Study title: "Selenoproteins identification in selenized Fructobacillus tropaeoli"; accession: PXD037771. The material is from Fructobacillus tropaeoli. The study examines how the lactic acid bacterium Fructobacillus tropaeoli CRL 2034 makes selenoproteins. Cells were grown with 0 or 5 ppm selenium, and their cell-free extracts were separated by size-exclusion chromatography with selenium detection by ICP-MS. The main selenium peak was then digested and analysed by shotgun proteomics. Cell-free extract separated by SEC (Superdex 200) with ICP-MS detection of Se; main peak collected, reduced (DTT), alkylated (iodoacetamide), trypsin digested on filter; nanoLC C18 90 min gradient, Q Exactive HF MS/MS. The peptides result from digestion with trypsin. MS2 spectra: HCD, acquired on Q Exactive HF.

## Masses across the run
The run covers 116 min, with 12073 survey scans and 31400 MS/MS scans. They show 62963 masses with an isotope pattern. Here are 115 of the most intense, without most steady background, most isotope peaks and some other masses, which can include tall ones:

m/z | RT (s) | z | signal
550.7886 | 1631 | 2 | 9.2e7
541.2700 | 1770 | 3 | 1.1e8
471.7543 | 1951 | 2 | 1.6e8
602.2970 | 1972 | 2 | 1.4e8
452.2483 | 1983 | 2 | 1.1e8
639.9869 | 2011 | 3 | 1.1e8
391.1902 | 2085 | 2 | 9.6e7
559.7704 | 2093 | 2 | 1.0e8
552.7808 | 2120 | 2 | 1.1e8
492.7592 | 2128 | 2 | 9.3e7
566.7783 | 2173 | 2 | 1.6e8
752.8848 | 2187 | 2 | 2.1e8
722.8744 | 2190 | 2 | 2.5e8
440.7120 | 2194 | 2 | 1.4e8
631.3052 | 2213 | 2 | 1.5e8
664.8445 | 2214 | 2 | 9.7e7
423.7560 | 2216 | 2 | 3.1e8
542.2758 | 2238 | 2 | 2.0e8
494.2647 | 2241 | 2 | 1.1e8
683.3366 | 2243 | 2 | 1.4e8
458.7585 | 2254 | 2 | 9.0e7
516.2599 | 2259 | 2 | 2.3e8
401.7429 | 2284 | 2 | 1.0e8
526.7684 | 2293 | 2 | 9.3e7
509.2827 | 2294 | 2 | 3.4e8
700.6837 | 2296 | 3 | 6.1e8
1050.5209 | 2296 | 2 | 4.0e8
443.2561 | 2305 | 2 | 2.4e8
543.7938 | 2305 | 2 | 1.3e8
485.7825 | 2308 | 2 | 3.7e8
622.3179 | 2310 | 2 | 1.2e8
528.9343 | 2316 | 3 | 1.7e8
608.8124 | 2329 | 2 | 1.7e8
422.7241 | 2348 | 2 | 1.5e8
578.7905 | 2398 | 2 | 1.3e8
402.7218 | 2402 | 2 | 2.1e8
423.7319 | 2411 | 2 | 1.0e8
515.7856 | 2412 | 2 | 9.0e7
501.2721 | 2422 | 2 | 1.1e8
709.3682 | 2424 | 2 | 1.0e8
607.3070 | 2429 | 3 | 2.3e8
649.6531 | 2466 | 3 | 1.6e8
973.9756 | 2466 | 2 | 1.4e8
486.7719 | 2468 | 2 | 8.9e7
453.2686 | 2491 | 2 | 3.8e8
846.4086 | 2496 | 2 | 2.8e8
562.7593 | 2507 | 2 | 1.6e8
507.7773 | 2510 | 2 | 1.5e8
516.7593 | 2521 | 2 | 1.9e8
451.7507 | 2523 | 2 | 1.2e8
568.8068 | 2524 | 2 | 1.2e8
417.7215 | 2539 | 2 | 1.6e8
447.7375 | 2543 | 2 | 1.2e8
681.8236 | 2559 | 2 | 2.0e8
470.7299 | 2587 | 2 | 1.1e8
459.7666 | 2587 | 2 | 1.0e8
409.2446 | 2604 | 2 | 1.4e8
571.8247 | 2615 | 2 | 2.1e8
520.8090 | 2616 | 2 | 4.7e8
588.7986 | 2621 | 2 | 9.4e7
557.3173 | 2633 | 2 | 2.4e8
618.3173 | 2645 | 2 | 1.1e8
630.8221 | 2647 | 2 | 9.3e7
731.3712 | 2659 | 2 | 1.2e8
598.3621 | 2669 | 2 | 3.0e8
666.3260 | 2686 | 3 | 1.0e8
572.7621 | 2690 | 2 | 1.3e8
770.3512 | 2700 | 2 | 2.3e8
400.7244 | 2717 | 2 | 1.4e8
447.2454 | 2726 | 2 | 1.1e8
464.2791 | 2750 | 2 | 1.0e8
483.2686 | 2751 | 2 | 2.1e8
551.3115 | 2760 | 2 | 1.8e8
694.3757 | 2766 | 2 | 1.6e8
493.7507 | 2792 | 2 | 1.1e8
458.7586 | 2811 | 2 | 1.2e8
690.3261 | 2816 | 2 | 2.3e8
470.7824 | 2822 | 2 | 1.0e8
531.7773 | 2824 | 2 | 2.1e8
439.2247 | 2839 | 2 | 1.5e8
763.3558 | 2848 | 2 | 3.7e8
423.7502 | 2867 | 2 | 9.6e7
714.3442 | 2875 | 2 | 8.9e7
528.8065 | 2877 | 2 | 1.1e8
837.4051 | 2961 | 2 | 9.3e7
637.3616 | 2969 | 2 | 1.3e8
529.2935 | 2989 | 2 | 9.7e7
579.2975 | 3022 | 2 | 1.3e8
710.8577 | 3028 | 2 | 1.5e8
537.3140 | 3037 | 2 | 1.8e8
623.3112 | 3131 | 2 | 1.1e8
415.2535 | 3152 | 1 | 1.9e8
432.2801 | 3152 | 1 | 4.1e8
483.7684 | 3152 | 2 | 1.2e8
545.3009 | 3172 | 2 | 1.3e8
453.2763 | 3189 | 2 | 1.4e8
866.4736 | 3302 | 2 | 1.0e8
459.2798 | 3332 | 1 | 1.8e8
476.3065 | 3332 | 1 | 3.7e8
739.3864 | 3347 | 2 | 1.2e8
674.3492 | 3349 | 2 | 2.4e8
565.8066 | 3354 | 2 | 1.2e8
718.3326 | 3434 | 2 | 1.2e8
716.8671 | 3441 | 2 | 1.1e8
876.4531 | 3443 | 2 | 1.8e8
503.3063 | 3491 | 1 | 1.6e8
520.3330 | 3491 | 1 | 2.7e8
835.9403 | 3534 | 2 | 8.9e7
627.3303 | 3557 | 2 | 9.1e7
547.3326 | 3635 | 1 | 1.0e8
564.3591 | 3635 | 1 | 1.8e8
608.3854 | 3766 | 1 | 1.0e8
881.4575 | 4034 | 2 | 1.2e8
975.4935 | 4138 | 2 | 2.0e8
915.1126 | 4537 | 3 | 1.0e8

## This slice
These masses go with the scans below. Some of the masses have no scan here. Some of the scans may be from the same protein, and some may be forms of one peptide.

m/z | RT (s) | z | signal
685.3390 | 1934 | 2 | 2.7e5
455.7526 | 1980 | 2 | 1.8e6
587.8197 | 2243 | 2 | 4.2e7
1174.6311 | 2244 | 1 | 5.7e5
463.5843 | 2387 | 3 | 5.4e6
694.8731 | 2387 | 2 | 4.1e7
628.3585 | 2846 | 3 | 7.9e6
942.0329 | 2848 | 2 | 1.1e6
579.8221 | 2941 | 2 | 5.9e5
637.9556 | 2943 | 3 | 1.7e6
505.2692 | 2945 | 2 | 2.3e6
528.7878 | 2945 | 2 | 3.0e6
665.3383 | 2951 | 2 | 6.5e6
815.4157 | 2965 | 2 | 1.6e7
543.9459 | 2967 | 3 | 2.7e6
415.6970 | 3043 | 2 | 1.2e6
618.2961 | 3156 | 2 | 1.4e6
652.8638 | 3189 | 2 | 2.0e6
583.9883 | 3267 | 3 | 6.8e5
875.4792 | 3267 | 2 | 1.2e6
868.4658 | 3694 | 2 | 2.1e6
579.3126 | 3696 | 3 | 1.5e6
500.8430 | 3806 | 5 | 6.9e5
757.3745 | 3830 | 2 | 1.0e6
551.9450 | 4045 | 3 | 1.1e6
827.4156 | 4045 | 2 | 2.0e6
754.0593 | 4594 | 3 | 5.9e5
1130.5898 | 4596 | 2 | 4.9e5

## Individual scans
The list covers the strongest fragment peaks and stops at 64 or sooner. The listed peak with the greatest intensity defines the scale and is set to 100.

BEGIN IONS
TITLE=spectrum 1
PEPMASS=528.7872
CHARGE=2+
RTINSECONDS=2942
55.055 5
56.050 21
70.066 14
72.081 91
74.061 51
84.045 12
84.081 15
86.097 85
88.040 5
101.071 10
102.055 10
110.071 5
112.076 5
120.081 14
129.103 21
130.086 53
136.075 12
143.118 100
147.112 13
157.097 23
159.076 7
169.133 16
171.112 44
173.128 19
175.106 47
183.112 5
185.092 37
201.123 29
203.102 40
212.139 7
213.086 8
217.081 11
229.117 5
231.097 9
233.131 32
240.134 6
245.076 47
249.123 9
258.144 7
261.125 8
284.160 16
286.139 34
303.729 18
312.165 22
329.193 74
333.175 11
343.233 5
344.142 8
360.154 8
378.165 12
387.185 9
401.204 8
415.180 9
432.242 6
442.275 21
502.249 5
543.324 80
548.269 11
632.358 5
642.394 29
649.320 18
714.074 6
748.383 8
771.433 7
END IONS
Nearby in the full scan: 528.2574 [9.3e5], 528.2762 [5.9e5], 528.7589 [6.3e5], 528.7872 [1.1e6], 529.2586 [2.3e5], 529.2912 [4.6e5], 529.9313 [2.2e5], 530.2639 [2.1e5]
Explained peaks:
mz,ion
70.066,P immonium
72.081,V immonium
74.061,T immonium
84.045,E-H2O immonium
86.097,L/I immonium
88.040,D immonium
102.055,E immonium
143.118,a2+
171.112,b2+
173.128,VT-CO internal
183.112,VT-H2O internal
201.123,VT internal
217.081,DE-CO internal
229.117,LD internal
245.076,DE internal
258.144,a3+
286.139,b3+
312.165,y3-NH3+
329.193,y3+
344.142,DEV internal
387.185,a4+
415.180,b4+
442.275,y4+
543.324,y5+
642.394,y6+
771.433,y7+
First choice: GLDEVTIPGR
Assignment confidence: 0.99
Other possibilities: n/a
From: UDP-N-acetylmuramyl tripeptide synthase (FTRO_0021120, A0A3F3GXX4)

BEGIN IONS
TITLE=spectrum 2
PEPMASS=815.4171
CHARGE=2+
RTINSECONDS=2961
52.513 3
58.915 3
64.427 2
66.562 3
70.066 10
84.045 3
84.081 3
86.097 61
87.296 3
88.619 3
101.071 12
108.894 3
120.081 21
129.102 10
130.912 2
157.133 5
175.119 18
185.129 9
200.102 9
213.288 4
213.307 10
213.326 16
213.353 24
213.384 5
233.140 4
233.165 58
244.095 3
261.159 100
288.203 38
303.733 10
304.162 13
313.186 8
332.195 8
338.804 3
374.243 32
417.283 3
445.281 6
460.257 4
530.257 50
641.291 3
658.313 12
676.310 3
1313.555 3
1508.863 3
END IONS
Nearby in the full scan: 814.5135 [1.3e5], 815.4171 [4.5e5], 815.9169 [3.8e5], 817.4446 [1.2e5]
Explained peaks:
mz,ion
70.066,P immonium
84.045,E-H2O immonium
86.097,L/I immonium
101.071,Q immonium
120.081,F immonium
157.133,LA-CO internal
175.119,y1+
185.129,LA internal
200.102,AQ internal
233.165,a2+
244.095,EN internal
261.159,b2+
304.162,y2+
313.186,LAQ internal
332.195,FLA internal
374.243,b3+
417.283,a4+
445.281,b4+
460.257,FLAQ internal
530.257,y4+
641.291,y5-NH3+
658.313,y5+
First choice: IFLAQGENVQPEER
Assignment confidence: 0.99
Other possibilities: n/a
From: Phenylalanine--tRNA ligase beta subunit (pheT, A0A3F3H4E8)

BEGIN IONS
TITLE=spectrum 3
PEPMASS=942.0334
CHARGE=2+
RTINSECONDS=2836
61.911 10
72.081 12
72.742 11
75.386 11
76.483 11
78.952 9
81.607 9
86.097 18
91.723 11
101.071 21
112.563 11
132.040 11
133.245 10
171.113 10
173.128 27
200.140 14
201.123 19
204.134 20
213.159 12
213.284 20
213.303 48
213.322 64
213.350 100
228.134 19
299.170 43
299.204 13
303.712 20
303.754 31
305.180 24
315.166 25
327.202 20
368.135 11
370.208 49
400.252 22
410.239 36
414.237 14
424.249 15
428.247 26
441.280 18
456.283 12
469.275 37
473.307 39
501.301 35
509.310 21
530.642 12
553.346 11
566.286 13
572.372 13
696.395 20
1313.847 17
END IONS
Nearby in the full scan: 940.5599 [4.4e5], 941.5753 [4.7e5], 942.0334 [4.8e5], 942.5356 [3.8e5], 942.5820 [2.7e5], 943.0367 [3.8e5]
Explained peaks:
mz,ion
72.081,V immonium
86.097,L/I immonium
101.071,Q immonium
173.128,a2+
201.123,b2+
204.134,y2+
228.134,GGI internal
305.180,y3+
315.166,b4+
327.202,VGGI internal
370.208,LAAN internal
400.252,a5+
410.239,b5-H2O+
428.247,b5+
501.301,y5+
509.310,b6-H2O+
First choice: TVGGIVLAANTQEKPVTGK
Assignment confidence: 0.90
Other possibilities: n/a
From: Co-chaperonin GroES (groES, A0A3F3H1A1)

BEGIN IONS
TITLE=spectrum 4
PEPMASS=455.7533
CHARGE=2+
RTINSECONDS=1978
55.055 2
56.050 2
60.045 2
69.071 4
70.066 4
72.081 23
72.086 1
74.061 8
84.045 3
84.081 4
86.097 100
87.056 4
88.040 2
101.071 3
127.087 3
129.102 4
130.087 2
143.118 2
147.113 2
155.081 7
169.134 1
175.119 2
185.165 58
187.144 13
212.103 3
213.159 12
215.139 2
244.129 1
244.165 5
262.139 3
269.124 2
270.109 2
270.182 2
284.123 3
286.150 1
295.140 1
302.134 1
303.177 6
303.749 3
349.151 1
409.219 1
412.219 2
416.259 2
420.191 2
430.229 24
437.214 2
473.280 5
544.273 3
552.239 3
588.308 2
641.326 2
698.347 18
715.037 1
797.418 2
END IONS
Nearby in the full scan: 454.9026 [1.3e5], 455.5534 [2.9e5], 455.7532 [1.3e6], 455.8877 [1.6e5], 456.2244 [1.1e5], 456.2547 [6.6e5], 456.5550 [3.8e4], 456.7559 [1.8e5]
Explained peaks:
mz,ion
70.066,P immonium
72.081,V immonium
84.081,K-NH3 immonium
86.097,L/I immonium
87.056,N immonium
88.040,D immonium
127.087,GP-CO internal
129.102,y1-H2O+
130.087,y1-NH3+
147.113,y1+
155.081,GP internal
185.165,a2+
212.103,PN internal
213.159,b2+
244.129,y2-H2O+
262.139,y2+
269.124,GPN internal
270.182,b3+
284.123,PAD internal
412.219,y4-H2O+
430.229,y4+
544.273,y5+
641.326,y6+
698.347,y7+
797.418,y8+
First choice: IVGPNPADK
Assignment confidence: 0.99
Other possibilities: n/a
From: UDP-N-acetylmuramyl tripeptide synthase (FTRO_0021120, A0A3F3GXX4)

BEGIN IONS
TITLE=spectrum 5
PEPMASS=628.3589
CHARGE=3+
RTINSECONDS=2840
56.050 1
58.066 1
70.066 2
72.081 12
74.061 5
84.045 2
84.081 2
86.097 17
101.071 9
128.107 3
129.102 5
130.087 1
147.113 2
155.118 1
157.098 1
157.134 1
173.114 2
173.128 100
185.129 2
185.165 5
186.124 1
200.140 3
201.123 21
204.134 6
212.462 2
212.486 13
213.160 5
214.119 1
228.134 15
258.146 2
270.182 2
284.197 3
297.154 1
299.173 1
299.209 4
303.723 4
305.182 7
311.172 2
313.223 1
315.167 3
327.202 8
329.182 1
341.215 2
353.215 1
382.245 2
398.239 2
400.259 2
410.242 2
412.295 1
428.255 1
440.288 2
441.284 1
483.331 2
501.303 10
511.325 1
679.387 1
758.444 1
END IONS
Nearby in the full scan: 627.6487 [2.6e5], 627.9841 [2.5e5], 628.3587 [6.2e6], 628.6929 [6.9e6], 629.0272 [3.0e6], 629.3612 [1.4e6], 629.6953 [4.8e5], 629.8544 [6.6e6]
The same neutral mass as scan 3, in a different charge state and at about the same time. Recurring here: that scan's b2+, b4+, b5+, y2+, y3+ and y5+.
Explained peaks:
mz,ion
70.066,P immonium
72.081,V immonium
74.061,y1++
84.045,E-H2O immonium
84.081,K-NH3 immonium
86.097,L/I immonium
101.071,Q immonium
129.102,y1-H2O+
130.087,y1-NH3+
147.113,y1+
157.098,VG internal
157.134,LA-CO internal
173.128,a2+
185.129,LA internal
185.165,IV-CO internal
186.124,y2-H2O+
201.123,b2+
204.134,y2+
213.160,IV internal
214.119,VGG internal
228.134,GGI internal
258.146,b3+
270.182,GIV internal
284.197,VLA internal
297.154,b4-H2O+
305.182,y3+
315.167,b4+
327.202,VGGI internal
400.259,a5+
410.242,b5-H2O+
428.255,b5+
501.303,y5+
758.444,y7+
First choice: TVGGIVLAANTQEKPVTGK
Assignment confidence: 0.99
Other possibilities: n/a
From: Co-chaperonin GroES (groES, A0A3F3H1A1)

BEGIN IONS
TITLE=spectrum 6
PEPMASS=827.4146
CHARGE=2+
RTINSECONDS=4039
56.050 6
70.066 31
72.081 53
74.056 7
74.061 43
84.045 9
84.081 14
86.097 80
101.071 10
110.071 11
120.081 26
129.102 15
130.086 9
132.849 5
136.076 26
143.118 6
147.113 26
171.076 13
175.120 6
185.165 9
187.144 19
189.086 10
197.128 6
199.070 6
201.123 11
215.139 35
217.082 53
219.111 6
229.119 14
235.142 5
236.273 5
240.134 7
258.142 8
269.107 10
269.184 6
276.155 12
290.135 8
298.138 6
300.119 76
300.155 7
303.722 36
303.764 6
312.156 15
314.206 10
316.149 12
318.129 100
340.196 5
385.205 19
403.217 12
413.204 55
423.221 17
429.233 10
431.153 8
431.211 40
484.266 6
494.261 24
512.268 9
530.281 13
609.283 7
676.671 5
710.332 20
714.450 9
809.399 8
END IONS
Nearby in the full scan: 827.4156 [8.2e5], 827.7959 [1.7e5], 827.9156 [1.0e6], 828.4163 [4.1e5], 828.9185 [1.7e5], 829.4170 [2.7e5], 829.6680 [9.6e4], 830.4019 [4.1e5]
Explained peaks:
mz,ion
72.081,V immonium
74.061,a1+
84.045,E-H2O immonium
84.081,K-NH3 immonium
86.097,L/I immonium
120.081,F immonium
129.102,y1-H2O+
130.086,y1-NH3+
147.113,y1+
187.144,TL-CO internal
189.086,a2+
197.128,TL-H2O internal
199.070,b2-H2O+
201.123,VT internal
215.139,TL internal
217.082,b2+
219.111,AF internal
229.119,VE internal
258.142,y2-H2O+
276.155,y2+
290.135,a3+
298.138,VES-H2O internal
300.119,b3-H2O+
314.206,TLV internal
316.149,VES internal
318.129,b3+
403.217,a4+
413.204,b4-H2O+
423.221,y3+
429.233,DTLV internal
431.211,b4+
494.261,y4+
512.268,b5-H2O+
530.281,b5+
609.283,y5+
710.332,y6+
809.399,y7+
First choice: TDTLVESVVTDAFEK
Assignment confidence: 0.99
Other possibilities: n/a
From: Phenylalanine--tRNA ligase beta subunit (pheT, A0A3F3H4E8)

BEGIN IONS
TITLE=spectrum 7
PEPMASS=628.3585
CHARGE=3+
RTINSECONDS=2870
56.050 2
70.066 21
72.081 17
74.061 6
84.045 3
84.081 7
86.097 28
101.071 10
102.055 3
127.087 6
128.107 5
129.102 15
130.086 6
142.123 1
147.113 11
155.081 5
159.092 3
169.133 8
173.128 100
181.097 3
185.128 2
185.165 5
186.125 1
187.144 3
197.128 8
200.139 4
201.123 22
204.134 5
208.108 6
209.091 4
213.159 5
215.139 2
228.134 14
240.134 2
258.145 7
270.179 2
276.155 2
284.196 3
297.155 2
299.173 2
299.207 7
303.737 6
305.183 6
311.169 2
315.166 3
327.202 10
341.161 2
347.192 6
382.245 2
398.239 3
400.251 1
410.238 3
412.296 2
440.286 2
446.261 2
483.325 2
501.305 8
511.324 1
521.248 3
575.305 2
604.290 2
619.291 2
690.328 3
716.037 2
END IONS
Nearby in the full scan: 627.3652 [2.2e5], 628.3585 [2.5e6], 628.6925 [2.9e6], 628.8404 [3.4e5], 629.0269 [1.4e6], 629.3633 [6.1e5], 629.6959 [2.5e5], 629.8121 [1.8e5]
The same precursor as scan 5 and at about the same time. The peaks in common include that scan's b2+, b3+, b4+, y1+, y1++, y2+, y3+ and y5+.
Explained peaks:
mz,ion
70.066,P immonium
72.081,V immonium
74.061,y1++
84.045,E-H2O immonium
84.081,K-NH3 immonium
86.097,L/I immonium
101.071,Q immonium
102.055,E immonium
129.102,y1-H2O+
130.086,y1-NH3+
147.113,y1+
169.133,PV-CO internal
173.128,a2+
185.128,LA internal
185.165,IV-CO internal
186.125,y2-H2O+
197.128,PV internal
201.123,b2+
204.134,y2+
213.159,IV internal
228.134,GGI internal
240.134,b3-H2O+
258.145,b3+
270.179,GIV internal
284.196,VLA internal
297.155,b4-H2O+
305.183,y3+
315.166,b4+
327.202,VGGI internal
410.238,b5-H2O+
501.305,y5+
First choice: TVGGIVLAANTQEKPVTGK
Assignment confidence: 0.90
Other possibilities: n/a
From: Co-chaperonin GroES (groES, A0A3F3H1A1)

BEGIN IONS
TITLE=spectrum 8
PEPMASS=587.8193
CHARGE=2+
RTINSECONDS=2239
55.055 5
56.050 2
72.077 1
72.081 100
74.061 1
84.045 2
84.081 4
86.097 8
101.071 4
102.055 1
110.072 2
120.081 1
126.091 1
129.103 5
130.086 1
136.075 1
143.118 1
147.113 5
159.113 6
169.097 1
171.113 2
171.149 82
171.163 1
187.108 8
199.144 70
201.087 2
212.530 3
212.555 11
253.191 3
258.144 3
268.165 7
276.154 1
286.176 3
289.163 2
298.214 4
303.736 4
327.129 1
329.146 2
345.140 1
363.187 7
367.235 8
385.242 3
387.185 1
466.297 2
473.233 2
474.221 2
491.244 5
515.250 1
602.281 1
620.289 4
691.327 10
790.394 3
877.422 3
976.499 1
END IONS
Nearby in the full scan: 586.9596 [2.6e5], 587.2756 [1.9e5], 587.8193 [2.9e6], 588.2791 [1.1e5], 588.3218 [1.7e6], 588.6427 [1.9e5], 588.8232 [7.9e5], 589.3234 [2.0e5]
Explained peaks:
mz,ion
72.081,V immonium
84.045,E-H2O immonium
84.081,K-NH3 immonium
101.071,Q immonium
102.055,E immonium
129.103,y1-H2O+
130.086,y1-NH3+
143.118,VA-CO internal
147.113,y1+
159.113,VS-CO internal
169.097,VS-H2O internal
171.113,VA internal
171.149,a2+
187.108,VS internal
199.144,b2+
201.087,AE internal
258.144,y2-H2O+
268.165,VVS-H2O internal
276.154,y2+
286.176,VVS internal
298.214,b3+
327.129,EQS-H2O internal
329.146,AEQ internal
345.140,EQS internal
363.187,y3+
367.235,b4-H2O+
385.242,b4+
387.185,y7-NH3++
466.297,b5-H2O+
473.233,y4-H2O+
474.221,y4-NH3+
491.244,y4+
602.281,y5-H2O+
620.289,y5+
691.327,y6+
790.394,y7+
877.422,y8+
976.499,y9+
First choice: VVVSVAEQSEK
Assignment confidence: 0.99
Other possibilities: n/a
From: Co-chaperonin GroES (groES, A0A3F3H1A1)

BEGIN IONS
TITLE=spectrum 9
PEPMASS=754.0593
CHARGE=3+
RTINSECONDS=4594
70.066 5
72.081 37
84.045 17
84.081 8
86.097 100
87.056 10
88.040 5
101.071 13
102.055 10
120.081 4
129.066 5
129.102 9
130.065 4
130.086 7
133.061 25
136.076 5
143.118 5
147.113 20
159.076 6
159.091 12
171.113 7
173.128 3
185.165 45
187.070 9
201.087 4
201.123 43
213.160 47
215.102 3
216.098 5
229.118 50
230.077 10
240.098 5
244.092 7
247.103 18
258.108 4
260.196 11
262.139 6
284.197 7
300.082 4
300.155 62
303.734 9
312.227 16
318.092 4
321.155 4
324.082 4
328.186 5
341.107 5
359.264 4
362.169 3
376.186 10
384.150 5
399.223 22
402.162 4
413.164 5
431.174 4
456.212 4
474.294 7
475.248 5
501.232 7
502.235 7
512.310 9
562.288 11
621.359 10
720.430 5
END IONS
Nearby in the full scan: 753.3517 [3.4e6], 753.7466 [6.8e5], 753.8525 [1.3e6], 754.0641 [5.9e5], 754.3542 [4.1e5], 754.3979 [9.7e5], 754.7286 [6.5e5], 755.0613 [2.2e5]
Explained peaks:
mz,ion
72.081,V immonium
84.045,Q-NH3 immonium
84.081,K-NH3 immonium
86.097,L/I immonium
88.040,a1+
101.071,Q immonium
120.081,F immonium
129.102,y1-H2O+
130.086,y1-NH3+
143.118,AV-CO internal
147.113,y1+
171.113,AV internal
185.165,VL-CO internal
201.123,a2+
213.160,VL internal
215.102,VD internal
216.098,DQ-CO internal
229.118,b2+
244.092,DQ internal
260.196,y2+
284.197,LAV internal
300.082,DDS-H2O internal
300.155,b3+
312.227,VLV internal
318.092,DDS internal
328.186,LVD internal
359.264,y3+
362.169,VFD internal
399.223,b4+
431.174,DDSI internal
474.294,y4+
512.310,b5+
621.359,y5+
720.430,y6+
First choice: DLAVLVDDSIDQQQVFDVIK
Assignment confidence: 0.99
Other possibilities: n/a
From: Phenylalanine--tRNA ligase beta subunit (pheT, A0A3F3H4E8)

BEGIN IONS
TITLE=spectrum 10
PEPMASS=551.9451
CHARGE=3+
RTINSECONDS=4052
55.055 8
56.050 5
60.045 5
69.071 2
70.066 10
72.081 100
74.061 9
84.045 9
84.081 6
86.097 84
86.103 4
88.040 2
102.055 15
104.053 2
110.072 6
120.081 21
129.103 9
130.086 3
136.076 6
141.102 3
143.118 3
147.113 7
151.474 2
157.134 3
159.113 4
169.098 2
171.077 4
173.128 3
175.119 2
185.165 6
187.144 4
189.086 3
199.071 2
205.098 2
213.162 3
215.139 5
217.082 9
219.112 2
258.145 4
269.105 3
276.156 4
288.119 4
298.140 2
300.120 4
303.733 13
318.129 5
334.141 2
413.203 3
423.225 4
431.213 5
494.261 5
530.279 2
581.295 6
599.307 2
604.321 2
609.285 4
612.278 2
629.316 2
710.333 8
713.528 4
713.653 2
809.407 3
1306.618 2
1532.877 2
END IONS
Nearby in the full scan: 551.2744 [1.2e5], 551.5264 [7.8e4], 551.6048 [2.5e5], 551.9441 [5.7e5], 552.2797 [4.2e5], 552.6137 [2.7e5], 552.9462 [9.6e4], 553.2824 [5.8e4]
Same neutral mass as scan 6, in a different charge state and at about the same time. Recurring here: that scan's b5+, y1+, y2+, y3+, y4+, y5+, y6+ and y7+.
Explained peaks:
mz,ion
60.045,S immonium
72.081,V immonium
74.061,y1++
84.045,E-H2O immonium
84.081,K-NH3 immonium
86.097,L/I immonium
88.040,D immonium
102.055,E immonium
120.081,F immonium
129.103,y1-H2O+
130.086,y1-NH3+
147.113,y1+
187.144,TL-CO internal
189.086,a2+
199.071,b2-H2O+
215.139,TL internal
217.082,b2+
219.112,AF internal
258.145,y2-H2O+
276.156,y2+
288.119,TDA internal
300.120,b3-H2O+
318.129,b3+
334.141,DAF internal
413.203,b4-H2O+
423.225,y3+
431.213,b4+
494.261,y4+
530.279,b5+
609.285,y5+
710.333,y6+
809.407,y7+
First choice: TDTLVESVVTDAFEK
Assignment confidence: 0.99
Other possibilities: n/a
From: Phenylalanine--tRNA ligase beta subunit (pheT, A0A3F3H4E8)

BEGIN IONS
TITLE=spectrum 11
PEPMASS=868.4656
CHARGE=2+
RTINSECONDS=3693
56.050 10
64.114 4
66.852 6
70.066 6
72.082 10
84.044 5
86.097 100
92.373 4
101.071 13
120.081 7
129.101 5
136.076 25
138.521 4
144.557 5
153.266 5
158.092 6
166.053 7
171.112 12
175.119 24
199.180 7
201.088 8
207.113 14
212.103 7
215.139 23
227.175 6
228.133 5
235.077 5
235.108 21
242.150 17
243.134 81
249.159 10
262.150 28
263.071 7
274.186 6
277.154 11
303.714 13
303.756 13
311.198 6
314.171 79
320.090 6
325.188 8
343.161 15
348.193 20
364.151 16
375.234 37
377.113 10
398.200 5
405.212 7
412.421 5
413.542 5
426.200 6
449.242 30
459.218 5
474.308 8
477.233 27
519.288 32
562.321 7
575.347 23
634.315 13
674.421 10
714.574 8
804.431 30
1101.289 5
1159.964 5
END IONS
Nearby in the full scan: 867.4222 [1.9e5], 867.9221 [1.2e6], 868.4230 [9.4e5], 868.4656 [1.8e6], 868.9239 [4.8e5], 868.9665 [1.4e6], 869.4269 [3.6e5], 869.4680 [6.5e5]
Explained peaks:
mz,ion
72.082,V immonium
84.044,E-H2O immonium
86.097,L/I immonium
101.071,Q immonium
136.076,Y immonium
158.092,y1-NH3+
175.119,y1+
201.088,EA internal
207.113,AY-CO internal
215.139,a2+
235.108,AY internal
242.150,LQ internal
243.134,b2+
249.159,YL-CO internal
274.186,y2+
277.154,YL internal
314.171,b3+
348.193,AYL internal
364.151,EAY internal
405.212,YLQ internal
449.242,a4+
477.233,b4+
519.288,y5+
634.315,y6+
First choice: LEAYLQTIGLDSSAVR
Assignment confidence: 0.99
Other possibilities: n/a
From: Phenylalanine--tRNA ligase beta subunit (pheT, A0A3F3H4E8)
Probable second peptide in the scan: LGGDM(ox)SFSSYVTVISR/2 at m/z 867.92, with b2+ 171.112, b3+ 228.133, y2+ 262.150, b4+ 343.161, y3+ 375.234, y5+ 575.347, y6+ 674.421

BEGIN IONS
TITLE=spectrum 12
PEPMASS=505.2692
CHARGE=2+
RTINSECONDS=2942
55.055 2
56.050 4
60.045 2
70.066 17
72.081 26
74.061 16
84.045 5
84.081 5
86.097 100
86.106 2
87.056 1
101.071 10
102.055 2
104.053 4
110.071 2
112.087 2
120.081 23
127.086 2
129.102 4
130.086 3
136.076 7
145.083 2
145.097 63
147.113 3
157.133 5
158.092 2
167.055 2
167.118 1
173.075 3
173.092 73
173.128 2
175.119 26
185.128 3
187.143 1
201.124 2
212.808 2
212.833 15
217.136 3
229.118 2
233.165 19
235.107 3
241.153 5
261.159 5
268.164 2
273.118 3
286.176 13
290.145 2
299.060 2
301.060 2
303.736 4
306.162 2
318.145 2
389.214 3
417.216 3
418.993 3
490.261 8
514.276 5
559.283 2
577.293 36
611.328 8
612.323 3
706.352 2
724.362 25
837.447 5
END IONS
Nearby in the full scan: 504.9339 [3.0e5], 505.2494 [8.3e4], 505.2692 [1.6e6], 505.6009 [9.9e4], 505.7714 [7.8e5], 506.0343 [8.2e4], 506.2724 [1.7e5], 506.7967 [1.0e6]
Explained peaks:
mz,ion
60.045,S immonium
72.081,V immonium
74.061,a1+
86.097,L/I immonium
112.087,R-NH3 immonium
120.081,F immonium
145.097,a2+
157.133,AL-CO internal
158.092,y1-NH3+
173.092,b2+
173.128,TV-CO internal
175.119,y1+
185.128,AL internal
201.124,TV internal
233.165,LF-CO internal
235.107,FS internal
261.159,LF internal
268.164,b3-H2O+
273.118,y2-NH3+
286.176,b3+
290.145,y2+
389.214,y3+
490.261,y4+
559.283,y5-H2O+
577.293,y5+
706.352,y6-H2O+
724.362,y6+
837.447,y7+
First choice: TALFSTVDR
Assignment confidence: 0.99
Other possibilities: n/a
From: UDP-N-acetylmuramyl tripeptide synthase (FTRO_0021120, A0A3F3GXX4)

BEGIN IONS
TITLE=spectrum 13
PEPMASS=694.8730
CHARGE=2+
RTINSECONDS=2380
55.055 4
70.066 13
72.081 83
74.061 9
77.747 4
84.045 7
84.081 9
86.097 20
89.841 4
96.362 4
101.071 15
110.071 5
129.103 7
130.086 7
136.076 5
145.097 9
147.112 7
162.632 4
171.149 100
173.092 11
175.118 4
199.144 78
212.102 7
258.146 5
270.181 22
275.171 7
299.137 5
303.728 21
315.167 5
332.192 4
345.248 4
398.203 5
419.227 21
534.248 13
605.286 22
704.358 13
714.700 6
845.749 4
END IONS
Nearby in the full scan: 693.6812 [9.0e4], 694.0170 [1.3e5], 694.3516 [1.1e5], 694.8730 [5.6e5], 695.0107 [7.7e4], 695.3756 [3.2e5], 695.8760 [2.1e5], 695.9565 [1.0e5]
Explained peaks:
mz,ion
72.081,V immonium
74.061,T immonium
84.045,Q-NH3 immonium
84.081,K-NH3 immonium
86.097,L/I immonium
101.071,Q immonium
129.103,y1-H2O+
130.086,y1-NH3+
145.097,AT-CO internal
147.112,y1+
171.149,a2+
173.092,AT internal
199.144,b2+
258.146,y2-NH3+
270.181,b3+
275.171,y2+
315.167,y3-NH3+
332.192,y3+
419.227,y4+
534.248,y5+
605.286,y6+
704.358,y7+
First choice: VVATGSGLVADSGQK
Assignment confidence: 0.99
Other possibilities: n/a
From: Co-chaperonin GroES (groES, A0A3F3H1A1)

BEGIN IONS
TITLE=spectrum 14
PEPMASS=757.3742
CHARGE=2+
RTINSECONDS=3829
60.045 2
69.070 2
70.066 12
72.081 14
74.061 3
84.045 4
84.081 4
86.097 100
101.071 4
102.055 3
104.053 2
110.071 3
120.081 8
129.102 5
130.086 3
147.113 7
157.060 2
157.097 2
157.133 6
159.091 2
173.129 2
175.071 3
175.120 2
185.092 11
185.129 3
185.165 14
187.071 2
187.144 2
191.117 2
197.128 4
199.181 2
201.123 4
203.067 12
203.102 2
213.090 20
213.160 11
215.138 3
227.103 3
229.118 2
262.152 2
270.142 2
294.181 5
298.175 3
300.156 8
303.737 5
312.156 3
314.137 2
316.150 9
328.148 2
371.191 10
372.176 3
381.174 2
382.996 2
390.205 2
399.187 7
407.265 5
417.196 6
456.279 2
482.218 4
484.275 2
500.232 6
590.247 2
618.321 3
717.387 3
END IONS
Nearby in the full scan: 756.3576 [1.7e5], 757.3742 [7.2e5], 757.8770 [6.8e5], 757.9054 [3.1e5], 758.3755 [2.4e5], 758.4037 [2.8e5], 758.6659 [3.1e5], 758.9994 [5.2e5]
Explained peaks:
mz,ion
60.045,a1+
70.066,P immonium
74.061,T immonium
84.045,E-H2O immonium
84.081,K-NH3 immonium
86.097,L/I immonium
102.055,E immonium
120.081,F immonium
129.102,y1-H2O+
130.086,y1-NH3+
147.113,y1+
175.071,a2+
185.092,TT-H2O internal
187.144,LT-CO internal
197.128,LT-H2O internal
201.123,DL-CO internal
203.067,b2+
203.102,TT internal
215.138,LT internal
227.103,PE internal
229.118,DL internal
294.181,y2+
314.137,PES internal
316.150,b3+
328.148,TPE internal
390.205,FEL internal
399.187,b4-H2O+
407.265,y3+
417.196,b4+
500.232,b5-H2O+
590.247,PESFE internal
First choice: SDLTTPESFELFK
Assignment confidence: 0.99
Other possibilities: n/a
From: UDP-N-acetylmuramyl tripeptide synthase (FTRO_0021120, A0A3F3GXX4)
Probable second peptide in the scan: AIDALWQVGEGISR/2 at m/z 757.90, with y1+ 175.120, b2+ 185.129, y2+ 262.152, b3+ 300.156, b4+ 371.191, b5+ 484.275, y6+ 618.321, y7+ 717.387

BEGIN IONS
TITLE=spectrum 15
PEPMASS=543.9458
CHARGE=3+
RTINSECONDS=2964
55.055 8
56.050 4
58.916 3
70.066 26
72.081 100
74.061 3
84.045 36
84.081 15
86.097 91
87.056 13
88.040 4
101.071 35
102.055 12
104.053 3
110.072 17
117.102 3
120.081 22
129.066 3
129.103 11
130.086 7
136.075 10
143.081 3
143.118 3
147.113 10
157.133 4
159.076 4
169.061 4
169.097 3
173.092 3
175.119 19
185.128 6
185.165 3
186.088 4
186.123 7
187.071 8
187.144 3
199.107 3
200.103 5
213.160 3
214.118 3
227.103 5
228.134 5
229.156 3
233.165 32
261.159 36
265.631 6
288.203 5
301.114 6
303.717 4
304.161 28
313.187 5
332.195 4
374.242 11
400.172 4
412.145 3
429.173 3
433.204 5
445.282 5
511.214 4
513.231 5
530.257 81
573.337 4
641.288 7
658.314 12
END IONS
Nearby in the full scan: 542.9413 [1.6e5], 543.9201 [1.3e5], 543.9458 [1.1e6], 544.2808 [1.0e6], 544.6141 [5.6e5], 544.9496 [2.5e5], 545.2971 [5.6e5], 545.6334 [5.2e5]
The same neutral mass as scan 2, at another charge and at about the same time. The peaks in common include scan 2's b2+, b3+, b4+, y1+, y2+, y4+ and y5+.
Explained peaks:
mz,ion
70.066,P immonium
72.081,V immonium
84.045,E-H2O immonium
86.097,L/I immonium
87.056,N immonium
101.071,Q immonium
102.055,E immonium
120.081,F immonium
157.133,LA-CO internal
159.076,GE-CO internal
169.061,GE-H2O internal
175.119,y1+
185.128,LA internal
186.088,QG internal
186.123,NV-CO internal
187.071,GE internal
199.107,PE-CO internal
200.103,AQ internal
214.118,NV internal
227.103,PE internal
228.134,VQ internal
233.165,a2+
261.159,b2+
265.631,y4++
301.114,GEN internal
304.161,y2+
313.187,LAQ internal
332.195,FLA internal
374.242,b3+
429.173,QGEN internal
433.204,y3+
445.282,b4+
513.231,y4-NH3+
530.257,y4+
573.337,b5+
641.288,y5-NH3+
658.314,y5+
First choice: IFLAQGENVQPEER
Assignment confidence: 0.99
Other possibilities: n/a
From: Phenylalanine--tRNA ligase beta subunit (pheT, A0A3F3H4E8)

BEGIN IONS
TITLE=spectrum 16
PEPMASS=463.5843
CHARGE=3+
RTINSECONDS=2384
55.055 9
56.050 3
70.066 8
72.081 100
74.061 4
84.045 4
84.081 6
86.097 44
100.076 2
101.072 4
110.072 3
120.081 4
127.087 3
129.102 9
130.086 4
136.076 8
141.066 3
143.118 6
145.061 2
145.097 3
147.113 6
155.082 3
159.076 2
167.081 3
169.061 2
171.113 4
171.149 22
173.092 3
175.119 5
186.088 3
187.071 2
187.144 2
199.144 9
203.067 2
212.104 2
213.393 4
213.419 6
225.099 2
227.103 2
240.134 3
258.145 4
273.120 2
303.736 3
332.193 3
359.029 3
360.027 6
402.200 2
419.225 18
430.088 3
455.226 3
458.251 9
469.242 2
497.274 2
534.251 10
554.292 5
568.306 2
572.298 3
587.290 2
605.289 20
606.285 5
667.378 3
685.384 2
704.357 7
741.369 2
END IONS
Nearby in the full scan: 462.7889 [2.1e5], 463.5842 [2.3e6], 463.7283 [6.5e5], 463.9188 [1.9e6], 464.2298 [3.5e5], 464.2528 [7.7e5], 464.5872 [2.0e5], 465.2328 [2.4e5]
The same neutral mass as scan 13, in a different charge state and at about the same time. The peaks in common include that scan's b2+, y1+, y3+, y4+, y5+, y6+ and y7+.
Explained peaks:
mz,ion
72.081,V immonium
74.061,y1++
84.045,Q-NH3 immonium
84.081,K-NH3 immonium
86.097,L/I immonium
101.072,Q immonium
129.102,y1-H2O+
130.086,y1-NH3+
141.066,TG-H2O internal
143.118,VA-CO internal
145.061,GS internal
145.097,AT-CO internal
147.113,y1+
155.082,AT-H2O internal
159.076,TG internal
171.113,VA internal
171.149,a2+
173.092,AT internal
186.088,GQ internal
187.071,AD internal
199.144,b2+
203.067,DS internal
258.145,y2-NH3+
273.120,SGQ internal
332.193,y3+
402.200,y4-NH3+
419.225,y4+
497.274,b6-H2O+
534.251,y5+
554.292,b7-H2O+
572.298,b7+
587.290,y13-NH3++
605.289,y6+
667.378,b8-H2O+
685.384,b8+
704.357,y7+
First choice: VVATGSGLVADSGQK
Assignment confidence: 0.99
Other possibilities: n/a
From: Co-chaperonin GroES (groES, A0A3F3H1A1)

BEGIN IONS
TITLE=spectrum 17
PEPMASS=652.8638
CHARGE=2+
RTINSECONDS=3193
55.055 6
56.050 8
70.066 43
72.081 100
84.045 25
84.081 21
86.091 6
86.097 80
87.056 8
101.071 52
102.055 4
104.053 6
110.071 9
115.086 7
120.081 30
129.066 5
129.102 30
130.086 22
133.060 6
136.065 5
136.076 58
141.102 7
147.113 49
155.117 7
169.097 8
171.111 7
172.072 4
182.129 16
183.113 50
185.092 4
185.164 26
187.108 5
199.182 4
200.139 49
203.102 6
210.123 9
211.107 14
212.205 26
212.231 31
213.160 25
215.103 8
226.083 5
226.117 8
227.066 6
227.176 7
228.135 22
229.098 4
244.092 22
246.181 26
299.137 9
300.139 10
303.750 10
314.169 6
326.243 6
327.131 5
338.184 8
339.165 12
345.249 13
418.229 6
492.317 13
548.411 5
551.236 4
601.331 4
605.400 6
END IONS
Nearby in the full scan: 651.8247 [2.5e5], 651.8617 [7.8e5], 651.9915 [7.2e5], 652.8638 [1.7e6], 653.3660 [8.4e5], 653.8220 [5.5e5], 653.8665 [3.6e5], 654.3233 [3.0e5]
Explained peaks:
mz,ion
72.081,V immonium
84.045,Q-NH3 immonium
84.081,K-NH3 immonium
86.097,L/I immonium
101.071,a1+
120.081,F immonium
129.102,y1-H2O+
130.086,y1-NH3+
147.113,y1+
200.139,a2+
210.123,b2-H2O+
211.107,b2-NH3+
228.135,b2+
244.092,QD internal
246.181,y2+
338.184,b3-H2O+
339.165,b3-NH3+
345.249,y3+
492.317,y4+
605.400,y5+
First choice: QVQDQTLFVVK
Assignment confidence: 0.99
Other possibilities: n/a
From: UDP-N-acetylmuramyl tripeptide synthase (FTRO_0021120, A0A3F3GXX4)

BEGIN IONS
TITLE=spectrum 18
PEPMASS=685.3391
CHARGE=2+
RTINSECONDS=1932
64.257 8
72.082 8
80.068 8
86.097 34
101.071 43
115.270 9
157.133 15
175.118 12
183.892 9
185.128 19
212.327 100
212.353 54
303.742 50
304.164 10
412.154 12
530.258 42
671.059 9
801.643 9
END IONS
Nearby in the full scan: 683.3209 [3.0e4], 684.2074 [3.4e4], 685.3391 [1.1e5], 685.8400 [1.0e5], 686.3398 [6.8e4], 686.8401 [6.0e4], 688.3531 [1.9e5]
Against scan 15, the neutral mass is about 260.15 Da lighter. Recurring here: scan 15's y1+, y2+ and y4+. Moved by the same mass: that scan's b4+ to 185.128 (b2+ here).
Explained peaks:
mz,ion
72.082,V immonium
86.097,L/I immonium
101.071,Q immonium
157.133,a2+
175.118,y1+
185.128,b2+
304.164,y2+
530.258,y4+
First choice: LAQGENVQPEER
Assignment confidence: 0.80
Other possibilities: something unlisted (confidence 0.20)
From: Phenylalanine--tRNA ligase beta subunit (pheT, A0A3F3H4E8), if the peptide is right

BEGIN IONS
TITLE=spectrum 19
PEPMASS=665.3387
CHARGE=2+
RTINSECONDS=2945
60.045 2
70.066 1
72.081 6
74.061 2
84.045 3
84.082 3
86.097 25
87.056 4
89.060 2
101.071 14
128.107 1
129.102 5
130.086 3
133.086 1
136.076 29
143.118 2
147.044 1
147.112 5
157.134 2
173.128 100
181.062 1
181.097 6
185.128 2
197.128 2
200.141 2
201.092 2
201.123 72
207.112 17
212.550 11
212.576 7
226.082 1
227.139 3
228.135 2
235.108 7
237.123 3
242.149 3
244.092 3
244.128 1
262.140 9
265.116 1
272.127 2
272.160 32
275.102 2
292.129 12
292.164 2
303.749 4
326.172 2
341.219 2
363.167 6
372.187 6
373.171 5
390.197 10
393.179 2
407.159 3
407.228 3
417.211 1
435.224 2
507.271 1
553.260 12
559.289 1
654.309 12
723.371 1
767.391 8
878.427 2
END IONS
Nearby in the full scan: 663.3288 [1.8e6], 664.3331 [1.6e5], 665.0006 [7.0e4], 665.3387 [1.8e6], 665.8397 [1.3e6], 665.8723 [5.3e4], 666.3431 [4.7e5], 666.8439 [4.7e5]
Explained peaks:
mz,ion
60.045,a1+
74.061,T immonium
84.045,Q-NH3 immonium
84.082,K-NH3 immonium
86.097,L/I immonium
101.071,Q immonium
129.102,y1-H2O+
130.086,y1-NH3+
136.076,Y immonium
147.112,y1+
157.134,LA-CO internal
173.128,a2+
185.128,LA internal
201.123,b2+
207.112,AY-CO internal
235.108,AY internal
237.123,TY-CO internal
242.149,QL internal
244.092,QD internal
244.128,y2-H2O+
262.140,y2+
265.116,TY internal
272.160,b3+
292.129,YQ internal
363.167,AYQ internal
372.187,y3-H2O+
373.171,y3-NH3+
390.197,y3+
393.179,TYQ internal
407.228,a4+
417.211,b4-H2O+
435.224,b4+
553.260,y4+
654.309,y5+
767.391,y6+
878.427,y7-NH3+
First choice: SLAYQLTYQDK
Assignment confidence: 0.99
Other possibilities: n/a
From: Phenylalanine--tRNA ligase beta subunit (pheT, A0A3F3H4E8)

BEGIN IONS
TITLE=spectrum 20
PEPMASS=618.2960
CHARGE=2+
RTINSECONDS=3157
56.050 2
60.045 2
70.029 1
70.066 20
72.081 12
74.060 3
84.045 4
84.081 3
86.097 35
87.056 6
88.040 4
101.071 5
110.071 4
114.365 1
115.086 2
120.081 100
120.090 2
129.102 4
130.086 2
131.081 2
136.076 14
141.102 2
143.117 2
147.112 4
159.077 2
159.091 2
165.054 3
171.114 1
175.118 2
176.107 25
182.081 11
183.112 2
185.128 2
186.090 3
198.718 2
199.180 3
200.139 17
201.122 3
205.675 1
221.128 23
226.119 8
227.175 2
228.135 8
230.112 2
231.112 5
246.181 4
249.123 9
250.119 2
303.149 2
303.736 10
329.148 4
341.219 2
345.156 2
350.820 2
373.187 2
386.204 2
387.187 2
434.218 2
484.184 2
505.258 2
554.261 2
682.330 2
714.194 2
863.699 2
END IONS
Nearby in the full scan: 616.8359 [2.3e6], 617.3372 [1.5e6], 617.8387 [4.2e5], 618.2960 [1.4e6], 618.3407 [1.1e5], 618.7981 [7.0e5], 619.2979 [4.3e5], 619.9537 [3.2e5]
Explained peaks: none
First choice: unassigned

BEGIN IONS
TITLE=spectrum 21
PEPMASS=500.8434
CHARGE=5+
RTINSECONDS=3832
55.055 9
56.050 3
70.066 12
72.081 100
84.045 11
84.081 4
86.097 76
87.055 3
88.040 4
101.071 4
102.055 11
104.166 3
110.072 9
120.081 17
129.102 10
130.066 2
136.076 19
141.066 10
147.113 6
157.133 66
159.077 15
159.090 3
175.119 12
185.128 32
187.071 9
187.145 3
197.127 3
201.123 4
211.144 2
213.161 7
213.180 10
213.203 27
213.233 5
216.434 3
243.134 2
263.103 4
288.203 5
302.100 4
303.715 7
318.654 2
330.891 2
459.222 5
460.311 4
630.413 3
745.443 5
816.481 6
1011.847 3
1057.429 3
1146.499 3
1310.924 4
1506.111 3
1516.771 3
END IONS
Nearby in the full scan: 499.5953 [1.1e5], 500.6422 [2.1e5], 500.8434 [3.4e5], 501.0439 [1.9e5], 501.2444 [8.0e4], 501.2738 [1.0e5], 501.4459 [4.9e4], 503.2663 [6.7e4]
Explained peaks:
mz,ion
70.066,P immonium
72.081,V immonium
84.045,E-H2O immonium
84.081,K-NH3 immonium
86.097,L/I immonium
88.040,D immonium
101.071,Q immonium
102.055,E immonium
129.102,y1-H2O+
136.076,Y immonium
147.113,y1+
159.077,a2+
187.071,b2+
302.100,b3+
459.222,b8++
First choice: GEDPYQKVDGVDTPYIGDYAAVK
Assignment confidence: 0.60
Other possibilities: something unlisted (confidence 0.40)
From: UDP-N-acetylmuramyl tripeptide synthase (FTRO_0021120, A0A3F3GXX4), if the peptide is right

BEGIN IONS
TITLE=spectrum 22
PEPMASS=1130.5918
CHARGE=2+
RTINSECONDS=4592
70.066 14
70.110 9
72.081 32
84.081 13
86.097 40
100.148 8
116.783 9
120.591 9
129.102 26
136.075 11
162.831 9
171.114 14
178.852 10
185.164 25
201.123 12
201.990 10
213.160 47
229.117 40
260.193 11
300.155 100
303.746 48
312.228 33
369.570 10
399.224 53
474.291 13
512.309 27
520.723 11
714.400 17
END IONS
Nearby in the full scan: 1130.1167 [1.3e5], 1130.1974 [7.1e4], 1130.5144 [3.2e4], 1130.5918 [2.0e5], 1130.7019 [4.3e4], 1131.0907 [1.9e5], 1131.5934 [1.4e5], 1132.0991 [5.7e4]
Same neutral mass as scan 9, at another charge and at about the same time. Shared peaks include scan 9's b2+, b3+, b4+, b5+, y2+ and y4+.
Explained peaks:
mz,ion
72.081,V immonium
84.081,K-NH3 immonium
86.097,L/I immonium
129.102,y1-H2O+
171.114,AV internal
185.164,VL-CO internal
201.123,a2+
213.160,VL internal
229.117,b2+
260.193,y2+
300.155,b3+
312.228,VLV internal
399.224,b4+
474.291,y4+
512.309,b5+
First choice: DLAVLVDDSIDQQQVFDVIK
Assignment confidence: 0.90
Other possibilities: n/a
From: Phenylalanine--tRNA ligase beta subunit (pheT, A0A3F3H4E8)

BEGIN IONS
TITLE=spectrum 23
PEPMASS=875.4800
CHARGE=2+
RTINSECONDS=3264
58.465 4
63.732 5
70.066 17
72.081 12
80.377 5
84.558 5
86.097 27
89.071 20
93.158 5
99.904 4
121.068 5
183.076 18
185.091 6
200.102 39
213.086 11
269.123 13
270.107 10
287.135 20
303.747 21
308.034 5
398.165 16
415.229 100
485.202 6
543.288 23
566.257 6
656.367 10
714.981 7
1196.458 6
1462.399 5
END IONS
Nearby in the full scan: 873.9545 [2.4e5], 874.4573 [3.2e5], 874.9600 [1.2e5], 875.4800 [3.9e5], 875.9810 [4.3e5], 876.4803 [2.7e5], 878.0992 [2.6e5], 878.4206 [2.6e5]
Explained peaks:
mz,ion
70.066,P immonium
72.081,V immonium
86.097,L/I immonium
183.076,b2-NH3+
185.091,SP internal
200.102,b2+
213.086,PD internal
269.123,b3-H2O+
270.107,b3-NH3+
287.135,b3+
398.165,PDGQ internal
415.229,y4+
543.288,y6+
656.367,y7+
First choice: AQSPDGQVIVVLGAPGNK
Assignment confidence: 0.90
Other possibilities: n/a
From: UDP-N-acetylmuramyl tripeptide synthase (FTRO_0021120, A0A3F3GXX4)

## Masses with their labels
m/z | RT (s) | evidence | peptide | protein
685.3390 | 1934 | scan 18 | LAQGENVQPEER (uncertain) | pheT, if the peptide is right
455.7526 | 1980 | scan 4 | IVGPNPADK | UDP-N-acetylmuramyl tripeptide synthase (A0A3F3GXX4)
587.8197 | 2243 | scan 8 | VVVSVAEQSEK | groES
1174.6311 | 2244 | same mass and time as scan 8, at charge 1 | VVVSVAEQSEK | groES
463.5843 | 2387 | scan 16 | VVATGSGLVADSGQK | groES
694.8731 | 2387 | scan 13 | VVATGSGLVADSGQK | groES
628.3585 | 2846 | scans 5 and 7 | TVGGIVLAANTQEKPVTGK | groES
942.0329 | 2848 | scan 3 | TVGGIVLAANTQEKPVTGK | groES
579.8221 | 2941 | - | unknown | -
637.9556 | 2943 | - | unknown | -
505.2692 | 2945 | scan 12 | TALFSTVDR | UDP-N-acetylmuramyl tripeptide synthase (A0A3F3GXX4)
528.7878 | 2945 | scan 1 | GLDEVTIPGR | UDP-N-acetylmuramyl tripeptide synthase (A0A3F3GXX4)
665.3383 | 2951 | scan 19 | SLAYQLTYQDK | pheT
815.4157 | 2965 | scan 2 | IFLAQGENVQPEER | pheT
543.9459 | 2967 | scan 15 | IFLAQGENVQPEER | pheT
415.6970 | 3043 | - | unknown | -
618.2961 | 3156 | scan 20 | unknown | -
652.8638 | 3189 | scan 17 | QVQDQTLFVVK | UDP-N-acetylmuramyl tripeptide synthase (A0A3F3GXX4)
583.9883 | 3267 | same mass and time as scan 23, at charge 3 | AQSPDGQVIVVLGAPGNK | UDP-N-acetylmuramyl tripeptide synthase (A0A3F3GXX4)
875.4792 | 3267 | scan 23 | AQSPDGQVIVVLGAPGNK | UDP-N-acetylmuramyl tripeptide synthase (A0A3F3GXX4)
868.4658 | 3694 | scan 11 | LEAYLQTIGLDSSAVR | pheT
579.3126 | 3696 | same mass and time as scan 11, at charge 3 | LEAYLQTIGLDSSAVR | pheT
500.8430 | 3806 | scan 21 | GEDPYQKVDGVDTPYIGDYAAVK (uncertain) | UDP-N-acetylmuramyl tripeptide synthase (A0A3F3GXX4), if the peptide is right
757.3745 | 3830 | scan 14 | SDLTTPESFELFK | UDP-N-acetylmuramyl tripeptide synthase (A0A3F3GXX4)
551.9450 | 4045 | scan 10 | TDTLVESVVTDAFEK | pheT
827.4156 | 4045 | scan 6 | TDTLVESVVTDAFEK | pheT
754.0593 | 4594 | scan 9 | DLAVLVDDSIDQQQVFDVIK | pheT
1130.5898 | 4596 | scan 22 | DLAVLVDDSIDQQQVFDVIK | pheT

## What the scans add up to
- Scans 1, 4, 12, 14, 17 and 23: 6 peptides of UDP-N-acetylmuramyl tripeptide synthase (FTRO_0021120, A0A3F3GXX4). These scans cover residues 37-47, 131-148, 151-163, 339-348 and 380-397 of its 513 residues. Scan 21 may belong here too.
- Scans 2, 6, 9, 10, 11, 15, 19 and 22: 5 peptides of Phenylalanine--tRNA ligase beta subunit (pheT, A0A3F3H4E8). These scans cover residues 595-608, 642-657, 733-752 and 779-804 of its 818 residues. Scan 18 may belong here too.
- Scans 3, 5, 7, 8, 13 and 16: 3 peptides of Co-chaperonin GroES (groES, A0A3F3H1A1). These scans cover residues 9-53 of its 94 residues.